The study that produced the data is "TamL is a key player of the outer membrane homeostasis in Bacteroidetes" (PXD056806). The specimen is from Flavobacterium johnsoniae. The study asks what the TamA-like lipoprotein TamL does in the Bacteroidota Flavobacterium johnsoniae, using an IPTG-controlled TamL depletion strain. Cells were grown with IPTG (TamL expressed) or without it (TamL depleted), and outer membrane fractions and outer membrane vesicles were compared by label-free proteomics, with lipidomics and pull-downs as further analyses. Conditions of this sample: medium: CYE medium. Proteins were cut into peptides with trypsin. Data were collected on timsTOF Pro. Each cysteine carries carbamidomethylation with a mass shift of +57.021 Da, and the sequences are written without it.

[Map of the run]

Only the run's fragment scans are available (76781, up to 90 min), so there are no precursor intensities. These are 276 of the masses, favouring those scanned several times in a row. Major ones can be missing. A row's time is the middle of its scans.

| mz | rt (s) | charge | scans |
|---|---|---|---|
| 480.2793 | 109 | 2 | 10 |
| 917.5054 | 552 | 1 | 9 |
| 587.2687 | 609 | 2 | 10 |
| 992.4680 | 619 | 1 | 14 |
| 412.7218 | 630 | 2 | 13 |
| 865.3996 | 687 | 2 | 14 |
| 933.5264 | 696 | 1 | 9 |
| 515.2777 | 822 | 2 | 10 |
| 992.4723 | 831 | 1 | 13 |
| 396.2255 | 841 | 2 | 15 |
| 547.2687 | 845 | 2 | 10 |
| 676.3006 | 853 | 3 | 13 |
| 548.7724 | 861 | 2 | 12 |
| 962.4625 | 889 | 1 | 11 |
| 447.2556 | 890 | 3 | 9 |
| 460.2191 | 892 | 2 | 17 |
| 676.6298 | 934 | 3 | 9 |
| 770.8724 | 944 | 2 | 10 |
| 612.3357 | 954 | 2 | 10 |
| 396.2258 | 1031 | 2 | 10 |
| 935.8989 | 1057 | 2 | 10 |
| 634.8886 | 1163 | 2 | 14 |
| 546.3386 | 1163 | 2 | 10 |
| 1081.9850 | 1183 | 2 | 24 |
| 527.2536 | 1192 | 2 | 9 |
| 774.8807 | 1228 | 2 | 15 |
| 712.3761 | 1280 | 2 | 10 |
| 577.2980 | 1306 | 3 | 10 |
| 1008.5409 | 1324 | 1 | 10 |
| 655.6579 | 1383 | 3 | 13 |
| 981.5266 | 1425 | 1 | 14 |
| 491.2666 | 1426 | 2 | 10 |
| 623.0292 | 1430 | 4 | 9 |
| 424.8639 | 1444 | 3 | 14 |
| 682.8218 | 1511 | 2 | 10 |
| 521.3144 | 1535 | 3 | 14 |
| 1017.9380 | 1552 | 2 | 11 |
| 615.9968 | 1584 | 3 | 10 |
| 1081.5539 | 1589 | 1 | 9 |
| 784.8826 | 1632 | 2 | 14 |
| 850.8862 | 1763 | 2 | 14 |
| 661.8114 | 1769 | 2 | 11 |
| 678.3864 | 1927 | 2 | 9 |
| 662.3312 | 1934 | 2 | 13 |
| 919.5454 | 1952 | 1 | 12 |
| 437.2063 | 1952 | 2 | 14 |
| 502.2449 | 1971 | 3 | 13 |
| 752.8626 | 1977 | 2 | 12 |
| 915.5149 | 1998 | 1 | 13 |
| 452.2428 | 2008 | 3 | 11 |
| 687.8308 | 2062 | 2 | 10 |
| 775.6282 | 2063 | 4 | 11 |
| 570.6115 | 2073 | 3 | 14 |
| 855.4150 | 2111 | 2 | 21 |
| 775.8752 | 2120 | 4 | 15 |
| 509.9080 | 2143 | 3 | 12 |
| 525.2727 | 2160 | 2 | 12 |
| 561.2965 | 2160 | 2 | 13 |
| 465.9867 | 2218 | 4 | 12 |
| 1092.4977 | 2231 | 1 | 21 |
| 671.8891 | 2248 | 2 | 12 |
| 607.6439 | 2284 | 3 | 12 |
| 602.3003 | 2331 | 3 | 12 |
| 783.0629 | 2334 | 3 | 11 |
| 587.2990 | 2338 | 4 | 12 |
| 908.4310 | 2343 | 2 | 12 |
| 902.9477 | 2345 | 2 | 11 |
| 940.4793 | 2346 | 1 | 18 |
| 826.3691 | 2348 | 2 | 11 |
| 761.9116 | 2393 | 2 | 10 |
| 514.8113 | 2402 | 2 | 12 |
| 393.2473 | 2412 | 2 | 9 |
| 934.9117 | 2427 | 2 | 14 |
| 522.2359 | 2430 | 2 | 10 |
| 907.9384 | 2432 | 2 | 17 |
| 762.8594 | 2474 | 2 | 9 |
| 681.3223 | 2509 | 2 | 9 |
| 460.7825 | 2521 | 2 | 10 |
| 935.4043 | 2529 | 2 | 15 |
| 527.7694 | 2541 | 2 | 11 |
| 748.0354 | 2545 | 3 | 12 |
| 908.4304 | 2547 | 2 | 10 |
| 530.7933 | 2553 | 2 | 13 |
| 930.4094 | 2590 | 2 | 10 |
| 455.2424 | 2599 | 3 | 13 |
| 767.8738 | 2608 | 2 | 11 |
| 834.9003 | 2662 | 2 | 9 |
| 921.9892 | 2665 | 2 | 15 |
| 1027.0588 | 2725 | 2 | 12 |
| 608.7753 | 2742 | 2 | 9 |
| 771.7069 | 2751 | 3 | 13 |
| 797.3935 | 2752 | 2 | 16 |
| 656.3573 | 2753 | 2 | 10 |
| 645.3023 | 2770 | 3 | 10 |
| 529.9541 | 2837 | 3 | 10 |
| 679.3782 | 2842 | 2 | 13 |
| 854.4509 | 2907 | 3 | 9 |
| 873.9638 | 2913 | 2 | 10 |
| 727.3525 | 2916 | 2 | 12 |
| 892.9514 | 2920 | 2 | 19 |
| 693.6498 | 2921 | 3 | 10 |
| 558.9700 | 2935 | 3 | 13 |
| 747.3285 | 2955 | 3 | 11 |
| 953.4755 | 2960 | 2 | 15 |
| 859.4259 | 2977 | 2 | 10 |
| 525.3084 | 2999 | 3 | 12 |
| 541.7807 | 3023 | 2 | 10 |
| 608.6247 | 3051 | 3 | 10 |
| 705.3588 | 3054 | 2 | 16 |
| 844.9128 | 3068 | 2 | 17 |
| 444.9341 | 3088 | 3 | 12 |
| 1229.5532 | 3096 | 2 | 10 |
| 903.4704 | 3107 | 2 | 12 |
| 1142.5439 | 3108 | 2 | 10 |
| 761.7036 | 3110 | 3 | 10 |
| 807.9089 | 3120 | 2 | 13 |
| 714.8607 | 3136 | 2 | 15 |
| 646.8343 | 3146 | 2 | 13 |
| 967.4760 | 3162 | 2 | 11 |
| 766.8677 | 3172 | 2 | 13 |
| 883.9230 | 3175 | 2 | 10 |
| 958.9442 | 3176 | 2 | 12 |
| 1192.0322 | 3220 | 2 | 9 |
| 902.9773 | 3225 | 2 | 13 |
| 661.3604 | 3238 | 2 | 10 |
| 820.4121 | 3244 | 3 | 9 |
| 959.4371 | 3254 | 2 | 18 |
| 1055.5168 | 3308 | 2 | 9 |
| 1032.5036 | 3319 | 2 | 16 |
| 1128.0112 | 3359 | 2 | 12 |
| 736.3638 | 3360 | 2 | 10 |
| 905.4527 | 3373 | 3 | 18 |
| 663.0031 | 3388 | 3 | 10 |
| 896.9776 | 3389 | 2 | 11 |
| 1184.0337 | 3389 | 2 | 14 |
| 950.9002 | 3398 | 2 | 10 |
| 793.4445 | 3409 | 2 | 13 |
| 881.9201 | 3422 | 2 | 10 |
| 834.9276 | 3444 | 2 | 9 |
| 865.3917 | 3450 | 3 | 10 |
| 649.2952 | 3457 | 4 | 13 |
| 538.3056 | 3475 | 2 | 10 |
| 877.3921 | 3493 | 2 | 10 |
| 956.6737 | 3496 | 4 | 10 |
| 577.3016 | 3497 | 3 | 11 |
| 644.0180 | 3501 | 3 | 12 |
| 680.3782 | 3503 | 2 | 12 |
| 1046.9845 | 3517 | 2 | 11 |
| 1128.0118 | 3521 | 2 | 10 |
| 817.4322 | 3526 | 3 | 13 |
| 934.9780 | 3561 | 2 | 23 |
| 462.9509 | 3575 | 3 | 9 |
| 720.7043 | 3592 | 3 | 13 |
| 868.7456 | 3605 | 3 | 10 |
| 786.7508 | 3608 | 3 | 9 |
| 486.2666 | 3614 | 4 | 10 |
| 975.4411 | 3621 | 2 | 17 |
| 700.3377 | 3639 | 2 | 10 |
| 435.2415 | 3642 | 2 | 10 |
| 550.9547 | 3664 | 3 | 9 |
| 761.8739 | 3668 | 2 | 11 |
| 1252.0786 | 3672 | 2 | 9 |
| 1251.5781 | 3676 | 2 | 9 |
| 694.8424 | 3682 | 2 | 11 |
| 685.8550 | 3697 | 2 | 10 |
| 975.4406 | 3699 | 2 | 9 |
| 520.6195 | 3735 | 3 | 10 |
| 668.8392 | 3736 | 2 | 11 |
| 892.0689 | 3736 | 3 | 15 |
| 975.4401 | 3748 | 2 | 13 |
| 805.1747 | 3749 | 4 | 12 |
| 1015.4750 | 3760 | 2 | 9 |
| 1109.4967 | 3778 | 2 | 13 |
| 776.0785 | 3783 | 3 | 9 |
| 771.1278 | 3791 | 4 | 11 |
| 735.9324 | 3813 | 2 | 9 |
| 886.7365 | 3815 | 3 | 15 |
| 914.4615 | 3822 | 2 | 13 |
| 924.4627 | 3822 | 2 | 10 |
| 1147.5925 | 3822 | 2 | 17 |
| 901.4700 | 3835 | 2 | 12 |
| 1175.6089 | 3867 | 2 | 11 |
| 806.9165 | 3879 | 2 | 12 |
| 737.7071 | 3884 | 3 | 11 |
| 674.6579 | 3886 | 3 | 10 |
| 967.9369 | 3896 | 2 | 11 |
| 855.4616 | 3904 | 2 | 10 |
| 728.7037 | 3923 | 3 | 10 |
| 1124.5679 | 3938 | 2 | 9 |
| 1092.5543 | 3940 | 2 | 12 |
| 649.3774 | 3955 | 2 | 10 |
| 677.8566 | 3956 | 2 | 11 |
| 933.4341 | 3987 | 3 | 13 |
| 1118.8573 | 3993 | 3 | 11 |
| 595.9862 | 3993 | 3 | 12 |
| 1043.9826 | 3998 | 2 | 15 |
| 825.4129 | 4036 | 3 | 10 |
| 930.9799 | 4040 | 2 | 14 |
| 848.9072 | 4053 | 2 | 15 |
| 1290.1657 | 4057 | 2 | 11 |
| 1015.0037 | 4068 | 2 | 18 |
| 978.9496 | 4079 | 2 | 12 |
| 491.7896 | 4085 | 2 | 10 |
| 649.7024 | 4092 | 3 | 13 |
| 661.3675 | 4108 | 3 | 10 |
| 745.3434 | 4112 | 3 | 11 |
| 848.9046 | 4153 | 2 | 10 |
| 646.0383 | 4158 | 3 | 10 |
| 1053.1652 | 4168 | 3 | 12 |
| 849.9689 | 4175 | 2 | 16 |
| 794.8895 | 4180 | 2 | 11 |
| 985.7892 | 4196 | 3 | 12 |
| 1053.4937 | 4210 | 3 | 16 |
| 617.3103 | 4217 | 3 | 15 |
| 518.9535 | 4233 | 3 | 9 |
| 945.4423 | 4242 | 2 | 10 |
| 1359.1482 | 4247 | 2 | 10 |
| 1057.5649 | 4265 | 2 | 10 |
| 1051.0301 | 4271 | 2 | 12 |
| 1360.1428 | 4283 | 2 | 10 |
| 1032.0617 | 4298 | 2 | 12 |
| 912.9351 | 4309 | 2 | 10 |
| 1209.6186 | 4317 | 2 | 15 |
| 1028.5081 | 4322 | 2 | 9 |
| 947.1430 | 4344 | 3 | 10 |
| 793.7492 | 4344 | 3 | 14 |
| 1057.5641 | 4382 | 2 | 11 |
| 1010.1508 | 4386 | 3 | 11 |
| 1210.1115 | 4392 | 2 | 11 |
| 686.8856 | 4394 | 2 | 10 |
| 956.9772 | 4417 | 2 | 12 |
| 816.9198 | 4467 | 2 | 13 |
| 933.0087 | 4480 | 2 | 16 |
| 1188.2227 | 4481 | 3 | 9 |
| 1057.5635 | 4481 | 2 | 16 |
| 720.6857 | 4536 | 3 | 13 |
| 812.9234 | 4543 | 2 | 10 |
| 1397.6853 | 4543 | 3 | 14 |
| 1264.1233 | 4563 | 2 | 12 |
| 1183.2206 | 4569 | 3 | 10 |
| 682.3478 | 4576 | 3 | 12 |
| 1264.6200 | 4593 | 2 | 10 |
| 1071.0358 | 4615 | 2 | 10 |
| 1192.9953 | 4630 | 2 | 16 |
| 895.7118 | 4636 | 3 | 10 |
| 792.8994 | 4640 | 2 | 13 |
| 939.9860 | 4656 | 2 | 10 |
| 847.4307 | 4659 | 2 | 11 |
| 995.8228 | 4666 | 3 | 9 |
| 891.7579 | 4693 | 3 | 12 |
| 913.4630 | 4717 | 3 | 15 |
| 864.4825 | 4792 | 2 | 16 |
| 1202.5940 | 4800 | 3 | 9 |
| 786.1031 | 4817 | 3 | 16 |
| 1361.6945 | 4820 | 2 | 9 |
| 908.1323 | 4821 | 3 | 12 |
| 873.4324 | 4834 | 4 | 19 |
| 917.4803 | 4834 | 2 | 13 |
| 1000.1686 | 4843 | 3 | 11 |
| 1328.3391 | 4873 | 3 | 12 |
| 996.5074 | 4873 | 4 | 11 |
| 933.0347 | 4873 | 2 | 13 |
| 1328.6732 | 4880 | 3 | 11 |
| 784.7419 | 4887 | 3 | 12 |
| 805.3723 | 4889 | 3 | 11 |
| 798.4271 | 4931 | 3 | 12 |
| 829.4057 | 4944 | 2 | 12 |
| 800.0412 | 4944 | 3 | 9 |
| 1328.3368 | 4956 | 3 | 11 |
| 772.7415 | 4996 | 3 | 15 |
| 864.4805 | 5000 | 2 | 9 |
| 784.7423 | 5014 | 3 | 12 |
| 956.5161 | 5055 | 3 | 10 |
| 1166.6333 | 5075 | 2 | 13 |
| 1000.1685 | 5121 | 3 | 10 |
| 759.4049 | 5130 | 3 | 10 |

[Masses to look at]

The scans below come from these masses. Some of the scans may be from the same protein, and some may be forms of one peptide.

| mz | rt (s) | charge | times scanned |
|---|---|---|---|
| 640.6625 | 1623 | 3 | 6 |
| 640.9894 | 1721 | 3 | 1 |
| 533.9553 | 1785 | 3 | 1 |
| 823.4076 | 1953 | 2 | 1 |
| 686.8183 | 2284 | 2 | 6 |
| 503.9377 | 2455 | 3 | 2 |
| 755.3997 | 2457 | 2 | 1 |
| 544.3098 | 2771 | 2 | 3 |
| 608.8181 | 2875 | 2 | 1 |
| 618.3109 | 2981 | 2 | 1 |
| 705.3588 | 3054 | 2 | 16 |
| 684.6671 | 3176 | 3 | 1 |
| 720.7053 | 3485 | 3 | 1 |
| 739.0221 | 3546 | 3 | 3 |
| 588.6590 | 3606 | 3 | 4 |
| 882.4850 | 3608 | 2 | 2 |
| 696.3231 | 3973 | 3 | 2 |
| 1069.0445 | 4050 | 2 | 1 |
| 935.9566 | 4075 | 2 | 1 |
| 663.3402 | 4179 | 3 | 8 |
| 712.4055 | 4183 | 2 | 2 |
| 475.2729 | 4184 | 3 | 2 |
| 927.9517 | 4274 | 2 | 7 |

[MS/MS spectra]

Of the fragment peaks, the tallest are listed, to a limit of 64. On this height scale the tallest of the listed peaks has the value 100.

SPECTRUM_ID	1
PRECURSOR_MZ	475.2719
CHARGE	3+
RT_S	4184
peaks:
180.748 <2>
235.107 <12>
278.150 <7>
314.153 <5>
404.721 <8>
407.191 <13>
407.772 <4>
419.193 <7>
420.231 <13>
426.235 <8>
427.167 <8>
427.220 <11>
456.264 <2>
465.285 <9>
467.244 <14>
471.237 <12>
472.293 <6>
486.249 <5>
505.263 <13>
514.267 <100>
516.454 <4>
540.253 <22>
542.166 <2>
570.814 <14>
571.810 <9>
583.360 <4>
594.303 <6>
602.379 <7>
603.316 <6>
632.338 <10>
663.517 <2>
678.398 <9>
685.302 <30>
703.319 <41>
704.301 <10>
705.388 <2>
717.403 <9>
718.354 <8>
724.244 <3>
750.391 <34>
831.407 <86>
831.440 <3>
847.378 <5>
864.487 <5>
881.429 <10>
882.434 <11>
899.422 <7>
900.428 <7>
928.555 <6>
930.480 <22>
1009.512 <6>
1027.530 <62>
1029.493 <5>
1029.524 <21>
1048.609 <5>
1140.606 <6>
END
Match: AVIIPVKYDFMK
Assignment confidence: confident, 99%
Source protein: Uncharacterized protein (Fjoh_0411, A5FMX9)
What each peak is:
ion	m/z
y2 +MK	278.150
y4 +DF	540.253
y5 +Y	703.319
y6 +K	831.407
y7 +V	930.480
y8 +P	1027.530
y8++	514.267
y9 +I	1140.606
y9++	570.814
y5-H2O	685.302
y8-H2O	1009.512
y8-H2O++	505.263
int(KYD)	407.191
int(PVKYD)	603.316

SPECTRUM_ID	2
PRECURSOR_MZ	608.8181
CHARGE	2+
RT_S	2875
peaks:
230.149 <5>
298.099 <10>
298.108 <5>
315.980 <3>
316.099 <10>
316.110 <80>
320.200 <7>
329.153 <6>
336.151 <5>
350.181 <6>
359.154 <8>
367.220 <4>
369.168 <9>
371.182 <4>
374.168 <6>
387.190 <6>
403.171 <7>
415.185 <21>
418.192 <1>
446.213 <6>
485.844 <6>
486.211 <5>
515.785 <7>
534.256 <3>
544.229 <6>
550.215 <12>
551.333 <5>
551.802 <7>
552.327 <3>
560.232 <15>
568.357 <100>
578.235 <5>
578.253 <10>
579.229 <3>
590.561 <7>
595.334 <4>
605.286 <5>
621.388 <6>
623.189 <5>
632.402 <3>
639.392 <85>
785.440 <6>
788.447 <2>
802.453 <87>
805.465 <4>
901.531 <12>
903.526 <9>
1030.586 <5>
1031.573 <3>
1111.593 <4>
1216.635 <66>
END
Match: DAEVYAPAKPR
Assignment confidence: confident, 99%
Source protein: RagB/SusD domain protein (Fjoh_4815, A5FAF6)
What each peak is:
ion	m/z
y5	568.357
y6 +A	639.392
y6++	320.200
y7 +Y	802.453
y8 +V	901.531
y9 +E	1030.586
y9++	515.785
b3 +DAE	316.110
b4 +V	415.185
b5 +Y	578.253
y5-NH3	551.333
y7-NH3	785.440
b3-H2O	298.099
b5-H2O	560.232
a4	387.190
prec	1216.635

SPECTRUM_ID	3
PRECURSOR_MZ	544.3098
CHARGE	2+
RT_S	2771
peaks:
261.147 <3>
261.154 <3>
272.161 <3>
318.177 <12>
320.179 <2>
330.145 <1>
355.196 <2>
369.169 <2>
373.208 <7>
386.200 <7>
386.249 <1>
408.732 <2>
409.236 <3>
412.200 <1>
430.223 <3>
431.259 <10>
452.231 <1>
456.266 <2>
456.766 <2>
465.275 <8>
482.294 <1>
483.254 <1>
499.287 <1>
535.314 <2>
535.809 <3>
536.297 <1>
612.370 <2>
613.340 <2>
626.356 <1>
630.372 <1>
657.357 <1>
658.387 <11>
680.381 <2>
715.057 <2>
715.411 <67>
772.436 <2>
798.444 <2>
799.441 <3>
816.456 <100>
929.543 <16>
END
Match: SAITGLNIGGGK
Assignment confidence: confident, 99%
Source protein: Leucine dehydrogenase (SAMN05444388_10660, A0A1M5PV76)
What each peak is:
ion	m/z
y3 +GGK	261.154
y4 +G	318.177
y5 +I	431.259
y7 +LN	658.387
y8 +G	715.411
y9 +T	816.456
y9++	408.732
y10 +I	929.543
y10++	465.275
b3 +SAI	272.161
b4 +T	373.208
b5 +G	430.223
b7 +LN	657.357
y9-H2O	798.444
y9-NH3	799.441
y10-H2O++	456.266
y10-NH3++	456.766
b4-H2O	355.196
int(TGLN)	386.200

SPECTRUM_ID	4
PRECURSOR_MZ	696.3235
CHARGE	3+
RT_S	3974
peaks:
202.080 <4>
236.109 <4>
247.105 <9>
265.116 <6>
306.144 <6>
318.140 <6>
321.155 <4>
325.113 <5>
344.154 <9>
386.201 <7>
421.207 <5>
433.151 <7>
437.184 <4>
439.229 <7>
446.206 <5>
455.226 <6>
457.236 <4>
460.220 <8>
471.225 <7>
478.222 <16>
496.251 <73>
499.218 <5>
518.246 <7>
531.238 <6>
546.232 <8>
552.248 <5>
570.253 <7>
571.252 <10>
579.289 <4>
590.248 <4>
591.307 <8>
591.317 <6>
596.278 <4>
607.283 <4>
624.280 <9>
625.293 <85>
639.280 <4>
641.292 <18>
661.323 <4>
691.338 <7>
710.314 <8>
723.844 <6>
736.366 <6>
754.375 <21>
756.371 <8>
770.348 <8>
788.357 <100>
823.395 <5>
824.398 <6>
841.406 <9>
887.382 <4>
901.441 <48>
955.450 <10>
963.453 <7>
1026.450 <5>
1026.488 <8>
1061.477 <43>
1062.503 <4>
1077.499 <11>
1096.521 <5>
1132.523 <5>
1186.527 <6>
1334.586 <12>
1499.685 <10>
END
Match: YTAYAALSNACLYEGTYR
Assignment confidence: confident, 99%
Source protein: RagB/SusD domain protein (Fjoh_4815, A5FAF6)
What each peak is:
ion	m/z
y3 +TYR	439.229
y4 +G	496.251
y5 +E	625.293
y6 +Y	788.357
y7 +L	901.441
y8 +C	1061.477
y8++	531.238
y12++	723.844
b2 +YT	265.116
b4 +AY	499.218
b5 +A	570.253
b6 +A	641.292
b7 +L	754.375
b8 +S	841.406
b9 +N	955.450
b10 +A	1026.488
b11 +C	1186.527
y2-NH3	321.155
y5-H2O	607.283
y6-H2O	770.348
y13-H2O	1499.685
b2-H2O	247.105
b5-H2O	552.248
b7-H2O	736.366
b8-H2O	823.395
a4	471.225
int(SN)	202.080
int(AYA)	306.144
int(ALSN)	386.201
int(SNAC)	433.151
int(CLY)	437.184

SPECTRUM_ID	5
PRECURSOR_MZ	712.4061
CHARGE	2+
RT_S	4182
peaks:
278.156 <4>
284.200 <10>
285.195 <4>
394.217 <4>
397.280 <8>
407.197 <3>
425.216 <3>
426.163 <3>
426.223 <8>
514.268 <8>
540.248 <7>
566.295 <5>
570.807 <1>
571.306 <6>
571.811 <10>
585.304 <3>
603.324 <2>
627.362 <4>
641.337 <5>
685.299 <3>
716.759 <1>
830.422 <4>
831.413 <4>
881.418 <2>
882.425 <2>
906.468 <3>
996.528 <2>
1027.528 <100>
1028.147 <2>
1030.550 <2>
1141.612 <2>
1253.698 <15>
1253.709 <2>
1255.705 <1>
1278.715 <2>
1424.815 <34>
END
The same neutral mass as scan 1, in a different charge state and at about the same time. The peaks in common include that scan's y2, y4, y6, y8, y8++ and y9++.
Match: AVIIPVKYDFMK
Assignment confidence: confident, 99%
Source protein: Uncharacterized protein (Fjoh_0411, A5FMX9)
What each peak is:
ion	m/z
y2 +MK	278.156
y3 +F	425.216
y4 +D	540.248
y6 +KY	831.413
y8 +PV	1027.528
y8++	514.268
y9++ +I	570.807
y10 +I	1253.698
y10++	627.362
b3 +AVI	284.200
b4 +I	397.280
y5-H2O	685.299
y6-H2O++	407.197
int(YDF)	426.163

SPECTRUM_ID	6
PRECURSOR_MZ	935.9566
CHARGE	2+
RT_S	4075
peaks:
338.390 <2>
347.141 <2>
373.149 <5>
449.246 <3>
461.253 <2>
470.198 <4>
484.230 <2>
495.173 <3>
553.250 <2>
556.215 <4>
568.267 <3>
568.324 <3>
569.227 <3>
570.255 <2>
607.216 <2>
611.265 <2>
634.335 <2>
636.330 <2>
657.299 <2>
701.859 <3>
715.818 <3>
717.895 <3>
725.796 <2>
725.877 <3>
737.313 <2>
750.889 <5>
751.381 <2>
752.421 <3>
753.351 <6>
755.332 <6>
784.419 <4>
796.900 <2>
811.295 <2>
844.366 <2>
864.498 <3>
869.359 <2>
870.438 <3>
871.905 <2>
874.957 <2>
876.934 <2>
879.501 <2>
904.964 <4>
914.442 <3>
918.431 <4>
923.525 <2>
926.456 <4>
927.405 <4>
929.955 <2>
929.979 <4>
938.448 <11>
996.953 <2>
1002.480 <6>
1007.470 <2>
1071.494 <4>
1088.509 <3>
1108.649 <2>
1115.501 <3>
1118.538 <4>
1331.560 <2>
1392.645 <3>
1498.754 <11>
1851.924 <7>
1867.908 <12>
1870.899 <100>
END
Match: GGSGNPSPVTAYGVYLGM(+15.99)K
Assignment confidence: possible, 60%
Alternatives: none of these (possible, 40%)
Source protein: Leucine dehydrogenase (SAMN05444388_10660, A0A1M5PV76), if the peptide is right
What each peak is:
ion	m/z
y10	1118.538
y14	1498.754
b5	373.149
b6 +P	470.198
b9 +SPV	753.351
b12 +TAY	1088.509
b12-NH3	1071.494
prec	1870.899

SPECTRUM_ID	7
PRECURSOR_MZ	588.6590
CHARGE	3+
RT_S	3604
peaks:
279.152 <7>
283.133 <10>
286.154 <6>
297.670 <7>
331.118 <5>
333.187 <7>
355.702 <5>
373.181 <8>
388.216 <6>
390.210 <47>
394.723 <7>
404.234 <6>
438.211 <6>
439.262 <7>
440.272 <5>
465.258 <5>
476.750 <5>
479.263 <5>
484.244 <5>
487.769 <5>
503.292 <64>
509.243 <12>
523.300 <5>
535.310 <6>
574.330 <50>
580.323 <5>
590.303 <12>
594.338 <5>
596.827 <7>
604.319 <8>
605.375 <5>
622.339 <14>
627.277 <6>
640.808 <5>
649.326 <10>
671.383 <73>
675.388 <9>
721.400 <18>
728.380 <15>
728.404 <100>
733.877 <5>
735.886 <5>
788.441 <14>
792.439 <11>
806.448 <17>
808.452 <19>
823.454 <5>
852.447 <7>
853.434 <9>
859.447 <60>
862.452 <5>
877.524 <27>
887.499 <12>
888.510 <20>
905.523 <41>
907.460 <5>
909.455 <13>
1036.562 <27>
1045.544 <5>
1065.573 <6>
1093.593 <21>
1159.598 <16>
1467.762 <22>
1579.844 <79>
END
Match: AIIGIHNSVMGPALGGTR
Assignment confidence: confident, 99%
Source protein: Leucine dehydrogenase (SAMN05444388_10660, A0A1M5PV76)
What each peak is:
ion	m/z
y3 +GTR	333.187
y4 +G	390.210
y5 +L	503.292
y6 +A	574.330
y7 +P	671.383
y8 +G	728.404
y9 +M	859.447
y11 +SV	1045.544
y12 +N	1159.598
y15++ +GIH	733.877
y16 +I	1579.844
b6	605.375
b8 +NS	806.448
b9 +V	905.523
b10 +M	1036.562
b11 +G	1093.593
y4-NH3	373.181
y6-NH3++	279.152
y8-H2O++	355.702
b8-H2O	788.441
b8-H2O++	394.723
b9-H2O	887.499
b13-H2O++	622.339
a9	877.524
int(HNSV)	438.211

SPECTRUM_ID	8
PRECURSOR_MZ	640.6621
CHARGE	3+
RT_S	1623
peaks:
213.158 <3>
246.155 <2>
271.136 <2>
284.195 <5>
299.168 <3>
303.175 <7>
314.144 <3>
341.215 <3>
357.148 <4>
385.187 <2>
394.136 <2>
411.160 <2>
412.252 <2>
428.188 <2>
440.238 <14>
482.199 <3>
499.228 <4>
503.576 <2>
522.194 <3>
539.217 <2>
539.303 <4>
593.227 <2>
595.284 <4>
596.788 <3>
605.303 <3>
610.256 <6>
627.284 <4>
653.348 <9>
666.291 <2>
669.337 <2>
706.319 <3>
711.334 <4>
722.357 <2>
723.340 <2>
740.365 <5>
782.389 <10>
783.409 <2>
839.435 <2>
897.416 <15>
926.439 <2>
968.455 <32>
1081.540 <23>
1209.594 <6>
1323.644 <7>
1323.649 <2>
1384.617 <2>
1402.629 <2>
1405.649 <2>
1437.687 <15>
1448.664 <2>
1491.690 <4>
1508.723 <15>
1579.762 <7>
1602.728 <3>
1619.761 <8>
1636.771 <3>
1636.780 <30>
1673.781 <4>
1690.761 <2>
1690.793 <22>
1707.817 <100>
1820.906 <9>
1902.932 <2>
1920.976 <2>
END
Match: VIAGAANNQLADENVHGAR
Assignment confidence: confident, 99%
Source protein: Leucine dehydrogenase (SAMN05444388_10660, A0A1M5PV76)
What each peak is:
ion	m/z
y2 +AR	246.155
y3 +G	303.175
y4 +H	440.238
y5 +V	539.303
y6 +N	653.348
y7 +E	782.389
y8 +D	897.416
y9 +A	968.455
y10 +L	1081.540
y11 +Q	1209.594
y11++	605.303
y12 +N	1323.644
y13 +N	1437.687
y14 +A	1508.723
y15 +A	1579.762
y16 +G	1636.780
y17 +A	1707.817
y18 +I	1820.906
b2 +VI	213.158
b3 +A	284.195
b4 +G	341.215
b5 +A	412.252
b9	839.435
y11-NH3++	596.788
y14-NH3	1491.690
y16-NH3	1619.761
y17-NH3	1690.793
int(GAAN)	314.144
int(ANNQ)	428.188

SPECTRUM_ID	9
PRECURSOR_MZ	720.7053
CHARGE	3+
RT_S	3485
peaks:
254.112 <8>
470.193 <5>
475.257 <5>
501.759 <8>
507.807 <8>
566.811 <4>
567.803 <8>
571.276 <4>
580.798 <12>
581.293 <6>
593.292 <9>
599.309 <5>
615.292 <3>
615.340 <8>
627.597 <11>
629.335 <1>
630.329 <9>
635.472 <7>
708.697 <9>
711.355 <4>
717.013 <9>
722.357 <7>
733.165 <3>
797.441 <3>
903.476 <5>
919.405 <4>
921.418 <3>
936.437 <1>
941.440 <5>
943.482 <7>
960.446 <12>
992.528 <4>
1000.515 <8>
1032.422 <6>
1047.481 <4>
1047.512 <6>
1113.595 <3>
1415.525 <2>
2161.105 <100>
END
Match: RCNLM(+15.99)LDKIPTVPMAQEK
Assignment confidence: probable, 90%
Source protein: RagB/SusD domain protein (Fjoh_4815, A5FAF6)
What each peak is:
ion	m/z
y4	475.257
y8	903.476
y9 +P	1000.515
y10 +I	1113.595
b7	919.405
b8 +K	1047.512
b9++ +I	580.798
b10++ +P	629.335

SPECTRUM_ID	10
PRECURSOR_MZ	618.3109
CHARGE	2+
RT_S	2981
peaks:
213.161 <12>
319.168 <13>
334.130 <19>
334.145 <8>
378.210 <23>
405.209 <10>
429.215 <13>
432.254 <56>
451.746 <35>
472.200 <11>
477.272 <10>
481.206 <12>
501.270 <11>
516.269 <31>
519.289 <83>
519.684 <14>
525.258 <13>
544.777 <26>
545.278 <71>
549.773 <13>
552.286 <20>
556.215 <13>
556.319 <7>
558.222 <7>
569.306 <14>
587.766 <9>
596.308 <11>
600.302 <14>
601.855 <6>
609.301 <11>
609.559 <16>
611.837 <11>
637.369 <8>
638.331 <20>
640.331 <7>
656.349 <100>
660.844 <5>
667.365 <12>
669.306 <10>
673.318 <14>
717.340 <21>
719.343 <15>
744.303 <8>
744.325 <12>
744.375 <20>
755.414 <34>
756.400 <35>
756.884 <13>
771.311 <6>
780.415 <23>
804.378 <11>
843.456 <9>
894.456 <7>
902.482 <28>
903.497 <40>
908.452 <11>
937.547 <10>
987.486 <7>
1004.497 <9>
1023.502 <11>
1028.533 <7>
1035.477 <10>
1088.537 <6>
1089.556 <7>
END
Match: FGEFVHSLSGR
Assignment confidence: confident, 99%
Source protein: Leucine dehydrogenase (SAMN05444388_10660, A0A1M5PV76)
What each peak is:
ion	m/z
y3 +SGR	319.168
y4 +L	432.254
y5 +S	519.289
y6 +H	656.349
y7 +V	755.414
y7++	378.210
y8 +F	902.482
y8++	451.746
y9++ +E	516.269
y10 +G	1088.537
y10++	544.777
b3 +FGE	334.145
b4 +F	481.206
b6 +VH	717.340
b7 +S	804.378
b9 +LS	1004.497
y5-H2O	501.270
y6-H2O	638.331
prec-H2O++	609.301

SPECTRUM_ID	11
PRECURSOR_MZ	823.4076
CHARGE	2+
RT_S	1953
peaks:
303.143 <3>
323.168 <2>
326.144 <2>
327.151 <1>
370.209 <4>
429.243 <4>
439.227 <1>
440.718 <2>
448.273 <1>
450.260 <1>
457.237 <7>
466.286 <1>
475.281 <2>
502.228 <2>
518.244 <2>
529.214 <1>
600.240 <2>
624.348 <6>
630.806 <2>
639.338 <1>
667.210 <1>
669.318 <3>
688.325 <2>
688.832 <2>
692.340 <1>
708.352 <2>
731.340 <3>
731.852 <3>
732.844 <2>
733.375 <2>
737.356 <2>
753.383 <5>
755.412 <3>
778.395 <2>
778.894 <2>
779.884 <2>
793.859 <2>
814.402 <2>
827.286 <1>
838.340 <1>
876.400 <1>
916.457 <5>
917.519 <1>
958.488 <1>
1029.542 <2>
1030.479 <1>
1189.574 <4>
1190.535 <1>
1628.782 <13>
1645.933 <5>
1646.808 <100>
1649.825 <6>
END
Match: ALSNACLYEGTYRK
Assignment confidence: confident, 99%
Source protein: RagB/SusD domain protein (Fjoh_4815, A5FAF6)
What each peak is:
ion	m/z
y3 +YRK	466.286
y5 +GT	624.348
y6 +E	753.383
y7 +Y	916.457
y8 +L	1029.542
y9 +C	1189.574
y10++ +A	630.806
y12++ +SN	731.340
b5	457.237
y13-H2O++	778.894
b5-H2O	439.227
b6-NH3	600.240
b8-NH3	876.400
prec-H2O++	814.402

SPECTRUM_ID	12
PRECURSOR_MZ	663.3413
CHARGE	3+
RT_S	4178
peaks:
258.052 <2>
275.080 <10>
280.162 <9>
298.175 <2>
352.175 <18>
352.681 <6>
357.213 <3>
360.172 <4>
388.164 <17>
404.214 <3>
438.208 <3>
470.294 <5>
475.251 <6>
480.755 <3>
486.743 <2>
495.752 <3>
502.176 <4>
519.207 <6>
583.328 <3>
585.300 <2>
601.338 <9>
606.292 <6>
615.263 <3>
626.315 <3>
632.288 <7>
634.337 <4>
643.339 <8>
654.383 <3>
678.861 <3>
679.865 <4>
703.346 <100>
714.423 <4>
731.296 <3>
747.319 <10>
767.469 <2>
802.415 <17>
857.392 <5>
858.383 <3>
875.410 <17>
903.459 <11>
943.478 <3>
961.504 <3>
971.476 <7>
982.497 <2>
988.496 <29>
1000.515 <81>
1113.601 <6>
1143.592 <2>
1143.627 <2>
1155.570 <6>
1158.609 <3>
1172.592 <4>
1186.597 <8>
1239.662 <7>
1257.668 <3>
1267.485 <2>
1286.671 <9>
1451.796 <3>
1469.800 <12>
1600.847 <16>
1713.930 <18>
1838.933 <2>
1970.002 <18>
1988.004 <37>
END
Relative to scan 9, this peptide measures about 172.09 Da lighter. Recurring here: that scan's y4, y8, y9 and y10. Moved by the same mass: that scan's b7 to 747.319 (b6 here), b8 to 875.410 (b7 here).
Match: CNLMLDKIPTVPMAQEK
Assignment confidence: confident, 99%
Source protein: RagB/SusD domain protein (Fjoh_4815, A5FAF6)
What each peak is:
ion	m/z
y3 +QEK	404.214
y4 +A	475.251
y5 +M	606.292
y6 +P	703.346
y6++	352.175
y7 +V	802.415
y8 +T	903.459
y9 +P	1000.515
y10 +I	1113.601
y12++ +DK	678.861
y13 +L	1469.800
y14 +M	1600.847
y15 +L	1713.930
b2 +CN	275.080
b3 +L	388.164
b4 +M	519.207
b5 +L	632.288
b6 +D	747.319
b7 +K	875.410
b7++	438.208
b8 +I	988.496
b10 +PT	1186.597
b11++ +V	643.339
y9-H2O	982.497
y13-H2O	1451.796
b2-NH3	258.052
b4-NH3	502.176
b5-NH3	615.263
b7-H2O	857.392
b7-NH3	858.383
b8-NH3	971.476
b11-H2O++	634.337
a3	360.172
a10	1158.609
prec	1988.004
int(PTV)	298.175
int(LDK)	357.213
int(LDKI)	470.294

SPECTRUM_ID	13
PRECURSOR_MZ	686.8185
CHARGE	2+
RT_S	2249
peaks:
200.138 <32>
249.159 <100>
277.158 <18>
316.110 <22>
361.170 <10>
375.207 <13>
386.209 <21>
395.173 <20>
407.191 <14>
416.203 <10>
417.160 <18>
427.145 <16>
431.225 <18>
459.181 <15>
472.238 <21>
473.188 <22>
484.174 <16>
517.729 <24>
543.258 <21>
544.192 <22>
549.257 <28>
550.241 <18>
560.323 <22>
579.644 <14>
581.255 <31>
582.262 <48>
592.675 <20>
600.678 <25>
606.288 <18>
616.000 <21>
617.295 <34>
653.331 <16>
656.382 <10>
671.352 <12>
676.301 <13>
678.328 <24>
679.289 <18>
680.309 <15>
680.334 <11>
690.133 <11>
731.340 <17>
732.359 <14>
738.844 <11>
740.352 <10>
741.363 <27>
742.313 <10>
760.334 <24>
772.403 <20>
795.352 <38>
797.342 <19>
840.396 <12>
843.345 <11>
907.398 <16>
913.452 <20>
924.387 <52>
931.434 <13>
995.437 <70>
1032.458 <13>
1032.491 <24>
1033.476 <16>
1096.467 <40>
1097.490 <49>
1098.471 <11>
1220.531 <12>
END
Match: YITAEDVGM(+15.99)ETK
Assignment confidence: confident, 99%
Source protein: Leucine dehydrogenase (SAMN05444388_10660, A0A1M5PV76)
What each peak is:
ion	m/z
y5	581.255
y6 +V	680.334
y7 +D	795.352
y8 +E	924.387
y9 +A	995.437
y10 +T	1096.467
b2 +YI	277.158
y9-CH4SO	931.434
b4-H2O	431.225
a2	249.159
int(AED)	316.110
int(TAED)	417.160

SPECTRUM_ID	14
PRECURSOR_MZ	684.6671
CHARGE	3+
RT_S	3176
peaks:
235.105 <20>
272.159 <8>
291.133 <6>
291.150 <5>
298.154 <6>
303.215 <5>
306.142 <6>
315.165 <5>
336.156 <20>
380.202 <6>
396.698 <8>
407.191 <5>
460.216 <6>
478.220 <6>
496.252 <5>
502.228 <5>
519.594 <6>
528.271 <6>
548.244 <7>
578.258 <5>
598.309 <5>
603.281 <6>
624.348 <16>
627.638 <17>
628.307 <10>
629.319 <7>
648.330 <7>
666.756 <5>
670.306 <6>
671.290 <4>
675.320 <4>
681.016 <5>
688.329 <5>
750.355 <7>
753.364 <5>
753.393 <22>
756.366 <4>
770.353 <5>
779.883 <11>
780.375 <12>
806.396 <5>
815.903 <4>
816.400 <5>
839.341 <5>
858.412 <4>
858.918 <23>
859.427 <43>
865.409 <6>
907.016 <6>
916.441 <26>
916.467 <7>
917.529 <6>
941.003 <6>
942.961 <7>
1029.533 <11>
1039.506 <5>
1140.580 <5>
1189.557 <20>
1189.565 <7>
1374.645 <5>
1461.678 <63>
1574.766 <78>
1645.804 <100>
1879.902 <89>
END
Compared with scan 11, the neutral mass is about 406.18 Da heavier. Shared peaks include scan 11's y5, y6, y7, y8 and y9.
Match: TAYAALSNACLYEGTYRK
Assignment confidence: confident, 99%
Source protein: RagB/SusD domain protein (Fjoh_4815, A5FAF6)
What each peak is:
ion	m/z
y2 +RK	303.215
y5 +GTY	624.348
y6 +E	753.393
y7 +Y	916.441
y8 +L	1029.533
y9 +C	1189.565
y11 +NA	1374.645
y12 +S	1461.678
y13 +L	1574.766
y14 +A	1645.804
y15++ +A	858.918
y16 +Y	1879.902
b3 +TAY	336.156
b4 +A	407.191
b5 +A	478.220
b5-H2O	460.216
int(AY)	235.105
int(ALS)	272.159
int(LSN)	315.165
y15++ isotope	859.427

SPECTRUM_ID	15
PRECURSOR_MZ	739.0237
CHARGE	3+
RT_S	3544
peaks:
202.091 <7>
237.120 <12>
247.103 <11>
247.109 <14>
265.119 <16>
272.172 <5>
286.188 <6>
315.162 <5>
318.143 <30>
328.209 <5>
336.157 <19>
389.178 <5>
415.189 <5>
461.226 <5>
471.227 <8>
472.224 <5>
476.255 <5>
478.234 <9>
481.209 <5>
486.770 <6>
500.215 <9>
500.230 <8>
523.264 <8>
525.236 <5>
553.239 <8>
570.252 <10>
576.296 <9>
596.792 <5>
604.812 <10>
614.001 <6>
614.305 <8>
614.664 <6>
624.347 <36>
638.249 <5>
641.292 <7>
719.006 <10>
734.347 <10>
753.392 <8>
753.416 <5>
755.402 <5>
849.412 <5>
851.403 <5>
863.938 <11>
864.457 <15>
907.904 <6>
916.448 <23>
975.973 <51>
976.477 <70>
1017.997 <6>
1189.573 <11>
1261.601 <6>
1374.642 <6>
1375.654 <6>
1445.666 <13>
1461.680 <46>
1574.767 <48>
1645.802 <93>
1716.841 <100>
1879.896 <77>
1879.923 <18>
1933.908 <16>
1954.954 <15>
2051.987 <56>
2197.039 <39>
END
Against scan 4, the neutral mass is about 128.10 Da heavier. The peaks in common include that scan's b2, b5 and b6. Shifted by that mass: scan 4's y4 to 624.347 (y5 here), y5 to 753.392 (y6 here), y6 to 916.448 (y7 here), y8 to 1189.573 (y9 here).
Match: YTAYAALSNACLYEGTYRK
Assignment confidence: confident, 99%
Source protein: RagB/SusD domain protein (Fjoh_4815, A5FAF6)
What each peak is:
ion	m/z
y5	624.347
y6 +E	753.392
y7 +Y	916.448
y9 +CL	1189.573
y11 +NA	1374.642
y12 +S	1461.680
y13 +L	1574.767
y14 +A	1645.802
y15 +A	1716.841
y16 +Y	1879.896
y17++ +A	975.973
y18 +T	2051.987
b2 +YT	265.119
b3 +A	336.157
b5 +YA	570.252
b6 +A	641.292
y2-NH3	286.188
y17-NH3	1933.908
b2-H2O	247.109
b3-H2O	318.143
b4-H2O	481.209
a2	237.120
y17++ isotope	976.477
y11 isotope	1375.654

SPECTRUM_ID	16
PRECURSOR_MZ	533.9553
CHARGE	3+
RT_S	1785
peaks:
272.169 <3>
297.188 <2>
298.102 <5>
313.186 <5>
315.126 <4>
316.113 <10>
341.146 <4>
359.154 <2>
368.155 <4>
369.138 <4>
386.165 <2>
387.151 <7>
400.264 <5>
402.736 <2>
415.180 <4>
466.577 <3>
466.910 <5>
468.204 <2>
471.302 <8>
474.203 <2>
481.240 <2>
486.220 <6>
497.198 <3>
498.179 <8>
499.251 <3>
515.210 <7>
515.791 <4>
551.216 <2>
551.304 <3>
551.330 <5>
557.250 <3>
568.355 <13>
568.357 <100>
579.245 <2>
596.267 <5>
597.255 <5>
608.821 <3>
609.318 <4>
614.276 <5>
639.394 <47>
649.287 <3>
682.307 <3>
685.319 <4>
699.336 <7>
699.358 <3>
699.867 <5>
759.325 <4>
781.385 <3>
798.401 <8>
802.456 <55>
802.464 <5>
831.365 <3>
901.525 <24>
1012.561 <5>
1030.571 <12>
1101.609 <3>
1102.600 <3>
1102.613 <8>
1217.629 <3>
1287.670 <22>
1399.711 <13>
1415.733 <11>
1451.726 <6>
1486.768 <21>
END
Relative to scan 2, the neutral mass is about 383.22 Da heavier. Recurring here: scan 2's y5, y6, y7, y8, y9 and y9++. Shifted by that mass: that scan's b3 to 699.336 (b7 here), b4 to 798.401 (b8 here).
Match: LAQADAEVYAPAKPR
Assignment confidence: confident, 99%
Source protein: RagB/SusD domain protein (Fjoh_4815, A5FAF6)
What each peak is:
ion	m/z
y2 +PR	272.169
y3 +K	400.264
y4 +A	471.302
y5 +P	568.357
y6 +A	639.394
y7 +Y	802.456
y8 +V	901.525
y9 +E	1030.571
y9++	515.791
y10 +A	1101.609
y10++	551.304
y11++ +D	608.821
y12 +A	1287.670
y13 +Q	1415.733
y14 +A	1486.768
b3 +LAQ	313.186
b5 +AD	499.251
b7 +AE	699.336
b8 +V	798.401
y5-NH3	551.330
y9-H2O	1012.561
y13-H2O++	699.358
y13-NH3++	699.867
b5-H2O	481.240
b7-NH3	682.307
b8-NH3	781.385
int(DAE-H2O)	298.102
int(DAE)	316.113
int(AQAD)	386.165
int(ADAE)	387.151
int(DAEV)	415.180
y11++ isotope	609.318

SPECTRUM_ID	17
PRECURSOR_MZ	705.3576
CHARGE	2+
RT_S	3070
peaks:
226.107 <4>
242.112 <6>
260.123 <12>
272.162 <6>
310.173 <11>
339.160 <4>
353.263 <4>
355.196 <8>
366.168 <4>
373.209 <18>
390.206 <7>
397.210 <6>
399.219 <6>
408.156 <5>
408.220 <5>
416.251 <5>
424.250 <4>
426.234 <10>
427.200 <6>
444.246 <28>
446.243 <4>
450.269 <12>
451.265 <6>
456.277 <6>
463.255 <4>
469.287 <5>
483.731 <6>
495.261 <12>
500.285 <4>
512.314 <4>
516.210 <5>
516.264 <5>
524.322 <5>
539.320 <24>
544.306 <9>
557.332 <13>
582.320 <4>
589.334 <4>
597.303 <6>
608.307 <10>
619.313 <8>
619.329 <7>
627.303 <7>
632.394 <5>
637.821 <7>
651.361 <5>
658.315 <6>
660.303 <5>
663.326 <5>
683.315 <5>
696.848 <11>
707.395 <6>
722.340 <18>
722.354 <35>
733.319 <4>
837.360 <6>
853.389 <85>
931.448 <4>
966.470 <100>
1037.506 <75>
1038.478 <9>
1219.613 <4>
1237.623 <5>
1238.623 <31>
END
Match: TASLAIMNNPSYK
Assignment confidence: confident, 99%
Source protein: RagB/SusD domain protein (Fjoh_4815, A5FAF6)
What each peak is:
ion	m/z
y2 +YK	310.173
y3 +S	397.210
y5 +NP	608.307
y6 +N	722.340
y7 +M	853.389
y7++	427.200
y8 +I	966.470
y8++	483.731
y9 +A	1037.506
y11 +SL	1237.623
y11++	619.313
b3 +TAS	260.123
b4 +L	373.209
b5 +A	444.246
b6 +I	557.332
y11-H2O	1219.613
b3-H2O	242.112
b4-H2O	355.196
b5-H2O	426.234
b6-H2O	539.320
a5	416.251
prec-NH3++	696.848
int(ASL)	272.162

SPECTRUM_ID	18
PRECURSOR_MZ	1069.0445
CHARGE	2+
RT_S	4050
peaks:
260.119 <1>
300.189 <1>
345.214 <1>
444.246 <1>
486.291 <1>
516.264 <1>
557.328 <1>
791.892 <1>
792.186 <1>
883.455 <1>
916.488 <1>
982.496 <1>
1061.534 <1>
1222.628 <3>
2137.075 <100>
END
Against scan 17, the neutral mass is about 727.37 Da heavier. Shared peaks include that scan's b3, b5 and b6.
Match: TASLAIMNNPSYKLNADWK
Assignment confidence: possible, 60%
Alternatives: none of these (possible, 40%)
Source protein: RagB/SusD domain protein (Fjoh_4815, A5FAF6), if the peptide is right
What each peak is:
ion	m/z
b3 +TAS	260.119
b5 +LA	444.246
b6 +I	557.328
prec	2137.075

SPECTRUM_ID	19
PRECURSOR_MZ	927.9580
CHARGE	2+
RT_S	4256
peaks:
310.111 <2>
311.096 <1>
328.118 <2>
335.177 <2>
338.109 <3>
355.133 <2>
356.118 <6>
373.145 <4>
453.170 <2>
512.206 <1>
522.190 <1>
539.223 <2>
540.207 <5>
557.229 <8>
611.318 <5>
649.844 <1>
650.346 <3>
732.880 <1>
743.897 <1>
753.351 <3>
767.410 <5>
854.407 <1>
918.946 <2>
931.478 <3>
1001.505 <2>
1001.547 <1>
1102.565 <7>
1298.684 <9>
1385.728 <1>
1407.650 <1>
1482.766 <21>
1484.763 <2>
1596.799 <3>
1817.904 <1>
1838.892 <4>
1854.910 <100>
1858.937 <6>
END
Match: GGSGNPSPVTAYGVYLGMK
Assignment confidence: confident, 99%
Source protein: Leucine dehydrogenase (SAMN05444388_10660, A0A1M5PV76)
What each peak is:
ion	m/z
y3 +GMK	335.177
y5 +YL	611.318
y7 +GV	767.410
y9 +AY	1001.505
y10 +T	1102.565
y12 +PV	1298.684
y12++	649.844
y13 +S	1385.728
y14 +P	1482.766
y15 +N	1596.799
b5	373.145
b7 +PS	557.229
b9 +PV	753.351
b10 +T	854.407
b15	1407.650
y14-H2O++	732.880
b5-H2O	355.133
b5-NH3	356.118
b6-NH3	453.170
b7-H2O	539.223
b7-NH3	540.207
prec-H2O++	918.946
prec	1854.910

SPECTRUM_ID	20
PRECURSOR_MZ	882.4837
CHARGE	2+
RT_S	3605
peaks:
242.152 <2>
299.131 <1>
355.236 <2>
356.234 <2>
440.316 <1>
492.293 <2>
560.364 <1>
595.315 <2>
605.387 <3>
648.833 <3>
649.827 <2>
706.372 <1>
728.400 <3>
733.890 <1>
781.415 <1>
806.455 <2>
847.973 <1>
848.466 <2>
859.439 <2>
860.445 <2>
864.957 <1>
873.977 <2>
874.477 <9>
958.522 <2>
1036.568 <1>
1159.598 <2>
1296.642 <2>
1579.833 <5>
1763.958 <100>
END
The same neutral mass as scan 7, at another charge and at about the same time. Recurring here: that scan's b6, b8, b10, y8, y9, y12, y15++ and y16.
Match: AIIGIHNSVMGPALGGTR
Assignment confidence: probable, 90%
Source protein: Leucine dehydrogenase (SAMN05444388_10660, A0A1M5PV76)
What each peak is:
ion	m/z
y8	728.400
y9 +M	859.439
y10 +V	958.522
y12 +NS	1159.598
y13 +H	1296.642
y13++	648.833
y15++ +GI	733.890
y16 +I	1579.833
b4	355.236
b6 +IH	605.387
b8 +NS	806.455
b10 +VM	1036.568
y16-H2O++	781.415
prec-NH3++	873.977

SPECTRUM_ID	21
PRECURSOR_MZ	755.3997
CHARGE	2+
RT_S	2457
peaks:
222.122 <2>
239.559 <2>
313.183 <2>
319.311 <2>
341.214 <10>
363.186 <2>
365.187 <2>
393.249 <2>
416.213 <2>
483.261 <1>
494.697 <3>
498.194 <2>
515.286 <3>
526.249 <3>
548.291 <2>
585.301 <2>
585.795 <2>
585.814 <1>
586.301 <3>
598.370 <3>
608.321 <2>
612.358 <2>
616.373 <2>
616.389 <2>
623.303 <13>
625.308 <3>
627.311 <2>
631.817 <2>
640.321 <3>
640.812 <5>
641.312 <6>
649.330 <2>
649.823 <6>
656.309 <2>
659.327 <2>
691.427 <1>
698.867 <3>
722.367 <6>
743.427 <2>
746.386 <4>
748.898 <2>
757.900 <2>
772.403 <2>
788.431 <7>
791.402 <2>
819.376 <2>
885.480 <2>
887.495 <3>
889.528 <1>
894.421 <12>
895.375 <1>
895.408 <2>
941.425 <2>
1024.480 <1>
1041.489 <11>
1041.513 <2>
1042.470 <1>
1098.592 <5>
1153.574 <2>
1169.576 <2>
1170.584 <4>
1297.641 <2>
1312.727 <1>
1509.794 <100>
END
Match: LVQKFGDVPYTDK
Assignment confidence: confident, 99%
Source protein: RagB/SusD domain protein (Fjoh_4815, A5FAF6)
What each peak is:
ion	m/z
y3 +TDK	363.186
y4 +Y	526.249
y5 +P	623.303
y6 +V	722.367
y8 +GD	894.421
y9 +F	1041.489
y10 +K	1169.576
y10++	585.301
y11 +Q	1297.641
y11++	649.330
y12++ +V	698.867
b3 +LVQ	341.214
b5 +KF	616.389
b7 +GD	788.431
b8 +V	887.495
y7-H2O	819.376
y9-NH3	1024.480
y11-H2O++	640.321
y11-NH3++	640.812
b5-H2O	598.370
prec-H2O++	746.386
prec	1509.794
y11-NH3++ isotope	641.312

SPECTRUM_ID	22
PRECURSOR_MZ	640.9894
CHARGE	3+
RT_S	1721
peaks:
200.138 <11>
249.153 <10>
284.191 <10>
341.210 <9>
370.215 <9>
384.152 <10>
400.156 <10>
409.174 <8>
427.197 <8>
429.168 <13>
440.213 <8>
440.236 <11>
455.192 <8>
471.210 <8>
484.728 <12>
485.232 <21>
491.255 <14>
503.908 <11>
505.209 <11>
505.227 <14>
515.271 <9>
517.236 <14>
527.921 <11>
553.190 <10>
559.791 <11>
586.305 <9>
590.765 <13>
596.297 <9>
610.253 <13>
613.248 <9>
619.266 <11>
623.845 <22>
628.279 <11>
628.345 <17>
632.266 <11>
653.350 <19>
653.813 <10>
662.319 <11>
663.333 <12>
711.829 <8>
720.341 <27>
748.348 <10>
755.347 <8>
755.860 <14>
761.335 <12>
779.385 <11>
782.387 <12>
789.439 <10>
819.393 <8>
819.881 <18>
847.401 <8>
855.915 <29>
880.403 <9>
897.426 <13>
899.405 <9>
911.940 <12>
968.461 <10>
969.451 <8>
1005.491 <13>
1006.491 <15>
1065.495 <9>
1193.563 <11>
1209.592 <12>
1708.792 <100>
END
Relative to scan 8, the neutral mass is about 0.98 Da heavier. The peaks in common include scan 8's y4, y6, y7, y8, y9 and y11. Shifted by that mass: scan 8's y17 to 1708.792.
Match: VIAGAAN(+0.98)NQLADENVHGAR
Assignment confidence: probable, 85%
Alternatives: VIAGAANN(+0.98)QLADENVHGAR (unlikely, 10%)
Positional isomers that this scan does not fully resolve.
Source protein: Leucine dehydrogenase (SAMN05444388_10660, A0A1M5PV76)
What each peak is under the best match:
ion	m/z
y4	440.236
y6 +NV	653.350
y7 +E	782.387
y8 +D	897.426
y9 +A	968.461
y9++	484.728
y11 +QL	1209.592
y12++ +N	662.319
y14++ +AN(+0.98)	755.347
y16++ +GA	819.393
y17 +A	1708.792
y8-NH3	880.403
y8-H2O++	440.213
y11-H2O++	596.297
y12-NH3++	653.813
int(AN(+0.98)NQ)	429.168

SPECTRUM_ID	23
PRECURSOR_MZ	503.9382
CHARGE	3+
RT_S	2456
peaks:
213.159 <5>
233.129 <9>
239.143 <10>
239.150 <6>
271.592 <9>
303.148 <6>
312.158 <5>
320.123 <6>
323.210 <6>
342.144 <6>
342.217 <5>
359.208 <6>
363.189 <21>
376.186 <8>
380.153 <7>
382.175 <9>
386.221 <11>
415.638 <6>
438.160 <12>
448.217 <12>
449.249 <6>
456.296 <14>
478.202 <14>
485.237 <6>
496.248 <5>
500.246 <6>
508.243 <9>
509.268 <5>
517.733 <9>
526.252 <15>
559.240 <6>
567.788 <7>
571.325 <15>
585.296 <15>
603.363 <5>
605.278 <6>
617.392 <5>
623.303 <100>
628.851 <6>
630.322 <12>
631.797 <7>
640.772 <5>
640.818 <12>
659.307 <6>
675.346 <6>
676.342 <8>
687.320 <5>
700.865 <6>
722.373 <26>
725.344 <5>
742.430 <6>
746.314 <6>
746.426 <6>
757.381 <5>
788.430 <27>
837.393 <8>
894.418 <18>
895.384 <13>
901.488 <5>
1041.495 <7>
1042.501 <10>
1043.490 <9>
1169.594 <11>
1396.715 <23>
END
The same neutral mass as scan 21, in a different charge state and at about the same time. Shared peaks include that scan's y3, y4, y5, y6, y8, y9, y10 and y10++.
Match: LVQKFGDVPYTDK
Assignment confidence: confident, 99%
Source protein: RagB/SusD domain protein (Fjoh_4815, A5FAF6)
What each peak is:
ion	m/z
y3 +TDK	363.189
y4 +Y	526.252
y5 +P	623.303
y5++	312.158
y6 +V	722.373
y7 +D	837.393
y8 +G	894.418
y9 +F	1041.495
y10 +K	1169.594
y10++	585.296
y12 +VQ	1396.715
b2 +LV	213.159
b7	788.430
y4-H2O	508.243
y5-H2O++	303.148
y11-NH3++	640.818
b3-H2O	323.210
int(FGD)	320.123
int(KFGD)	448.217

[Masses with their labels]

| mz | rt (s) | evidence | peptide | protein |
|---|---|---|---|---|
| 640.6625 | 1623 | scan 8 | VIAGAANNQLADENVHGAR | Leucine dehydrogenase (A0A1M5PV76) |
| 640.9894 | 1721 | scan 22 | VIAGAAN(+0.98)NQLADENVHGAR (site uncertain) | Leucine dehydrogenase (A0A1M5PV76) |
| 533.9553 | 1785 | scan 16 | LAQADAEVYAPAKPR | RagB/SusD domain protein (A5FAF6) |
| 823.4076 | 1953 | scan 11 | ALSNACLYEGTYRK | RagB/SusD domain protein (A5FAF6) |
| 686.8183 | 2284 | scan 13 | YITAEDVGM(+15.99)ETK | Leucine dehydrogenase (A0A1M5PV76) |
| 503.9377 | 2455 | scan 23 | LVQKFGDVPYTDK | RagB/SusD domain protein (A5FAF6) |
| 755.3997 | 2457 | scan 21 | LVQKFGDVPYTDK | RagB/SusD domain protein (A5FAF6) |
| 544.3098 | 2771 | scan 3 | SAITGLNIGGGK | Leucine dehydrogenase (A0A1M5PV76) |
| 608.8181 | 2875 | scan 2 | DAEVYAPAKPR | RagB/SusD domain protein (A5FAF6) |
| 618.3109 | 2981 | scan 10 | FGEFVHSLSGR | Leucine dehydrogenase (A0A1M5PV76) |
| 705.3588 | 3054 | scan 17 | TASLAIMNNPSYK | RagB/SusD domain protein (A5FAF6) |
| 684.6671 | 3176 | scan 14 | TAYAALSNACLYEGTYRK | RagB/SusD domain protein (A5FAF6) |
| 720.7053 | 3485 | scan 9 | RCNLM(+15.99)LDKIPTVPMAQEK | RagB/SusD domain protein (A5FAF6) |
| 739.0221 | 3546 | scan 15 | YTAYAALSNACLYEGTYRK | RagB/SusD domain protein (A5FAF6) |
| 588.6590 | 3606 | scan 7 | AIIGIHNSVMGPALGGTR | Leucine dehydrogenase (A0A1M5PV76) |
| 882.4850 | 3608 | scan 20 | AIIGIHNSVMGPALGGTR | Leucine dehydrogenase (A0A1M5PV76) |
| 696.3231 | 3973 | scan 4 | YTAYAALSNACLYEGTYR | RagB/SusD domain protein (A5FAF6) |
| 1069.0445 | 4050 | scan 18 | TASLAIMNNPSYKLNADWK (uncertain) | RagB/SusD domain protein (A5FAF6), if the peptide is right |
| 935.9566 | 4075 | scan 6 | GGSGNPSPVTAYGVYLGM(+15.99)K (uncertain) | Leucine dehydrogenase (A0A1M5PV76), if the peptide is right |
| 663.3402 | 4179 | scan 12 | CNLMLDKIPTVPMAQEK | RagB/SusD domain protein (A5FAF6) |
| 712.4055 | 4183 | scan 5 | AVIIPVKYDFMK | Uncharacterized protein (A5FMX9) |
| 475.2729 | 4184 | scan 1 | AVIIPVKYDFMK | Uncharacterized protein (A5FMX9) |
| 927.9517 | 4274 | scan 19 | GGSGNPSPVTAYGVYLGMK | Leucine dehydrogenase (A0A1M5PV76) |

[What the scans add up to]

- Scans 2, 4, 9, 11, 12, 14, 15, 16, 17, 21 and 23: 10 peptides of RagB/SusD domain protein (Fjoh_4815, A5FAF6). These scans cover residues 117-134, 153-165, 167-181, 212-230 and 246-258 of its 577 residues. Scan 18 may belong here too.
- Scans 3, 7, 8, 10, 13, 19, 20 and 22: 6 peptides of Leucine dehydrogenase (SAMN05444388_10660, A0A1M5PV76). These scans cover residues 66-83, 108-119, 138-160, 180-198 and 294-312 of its 393 residues. Scan 6 may belong here too.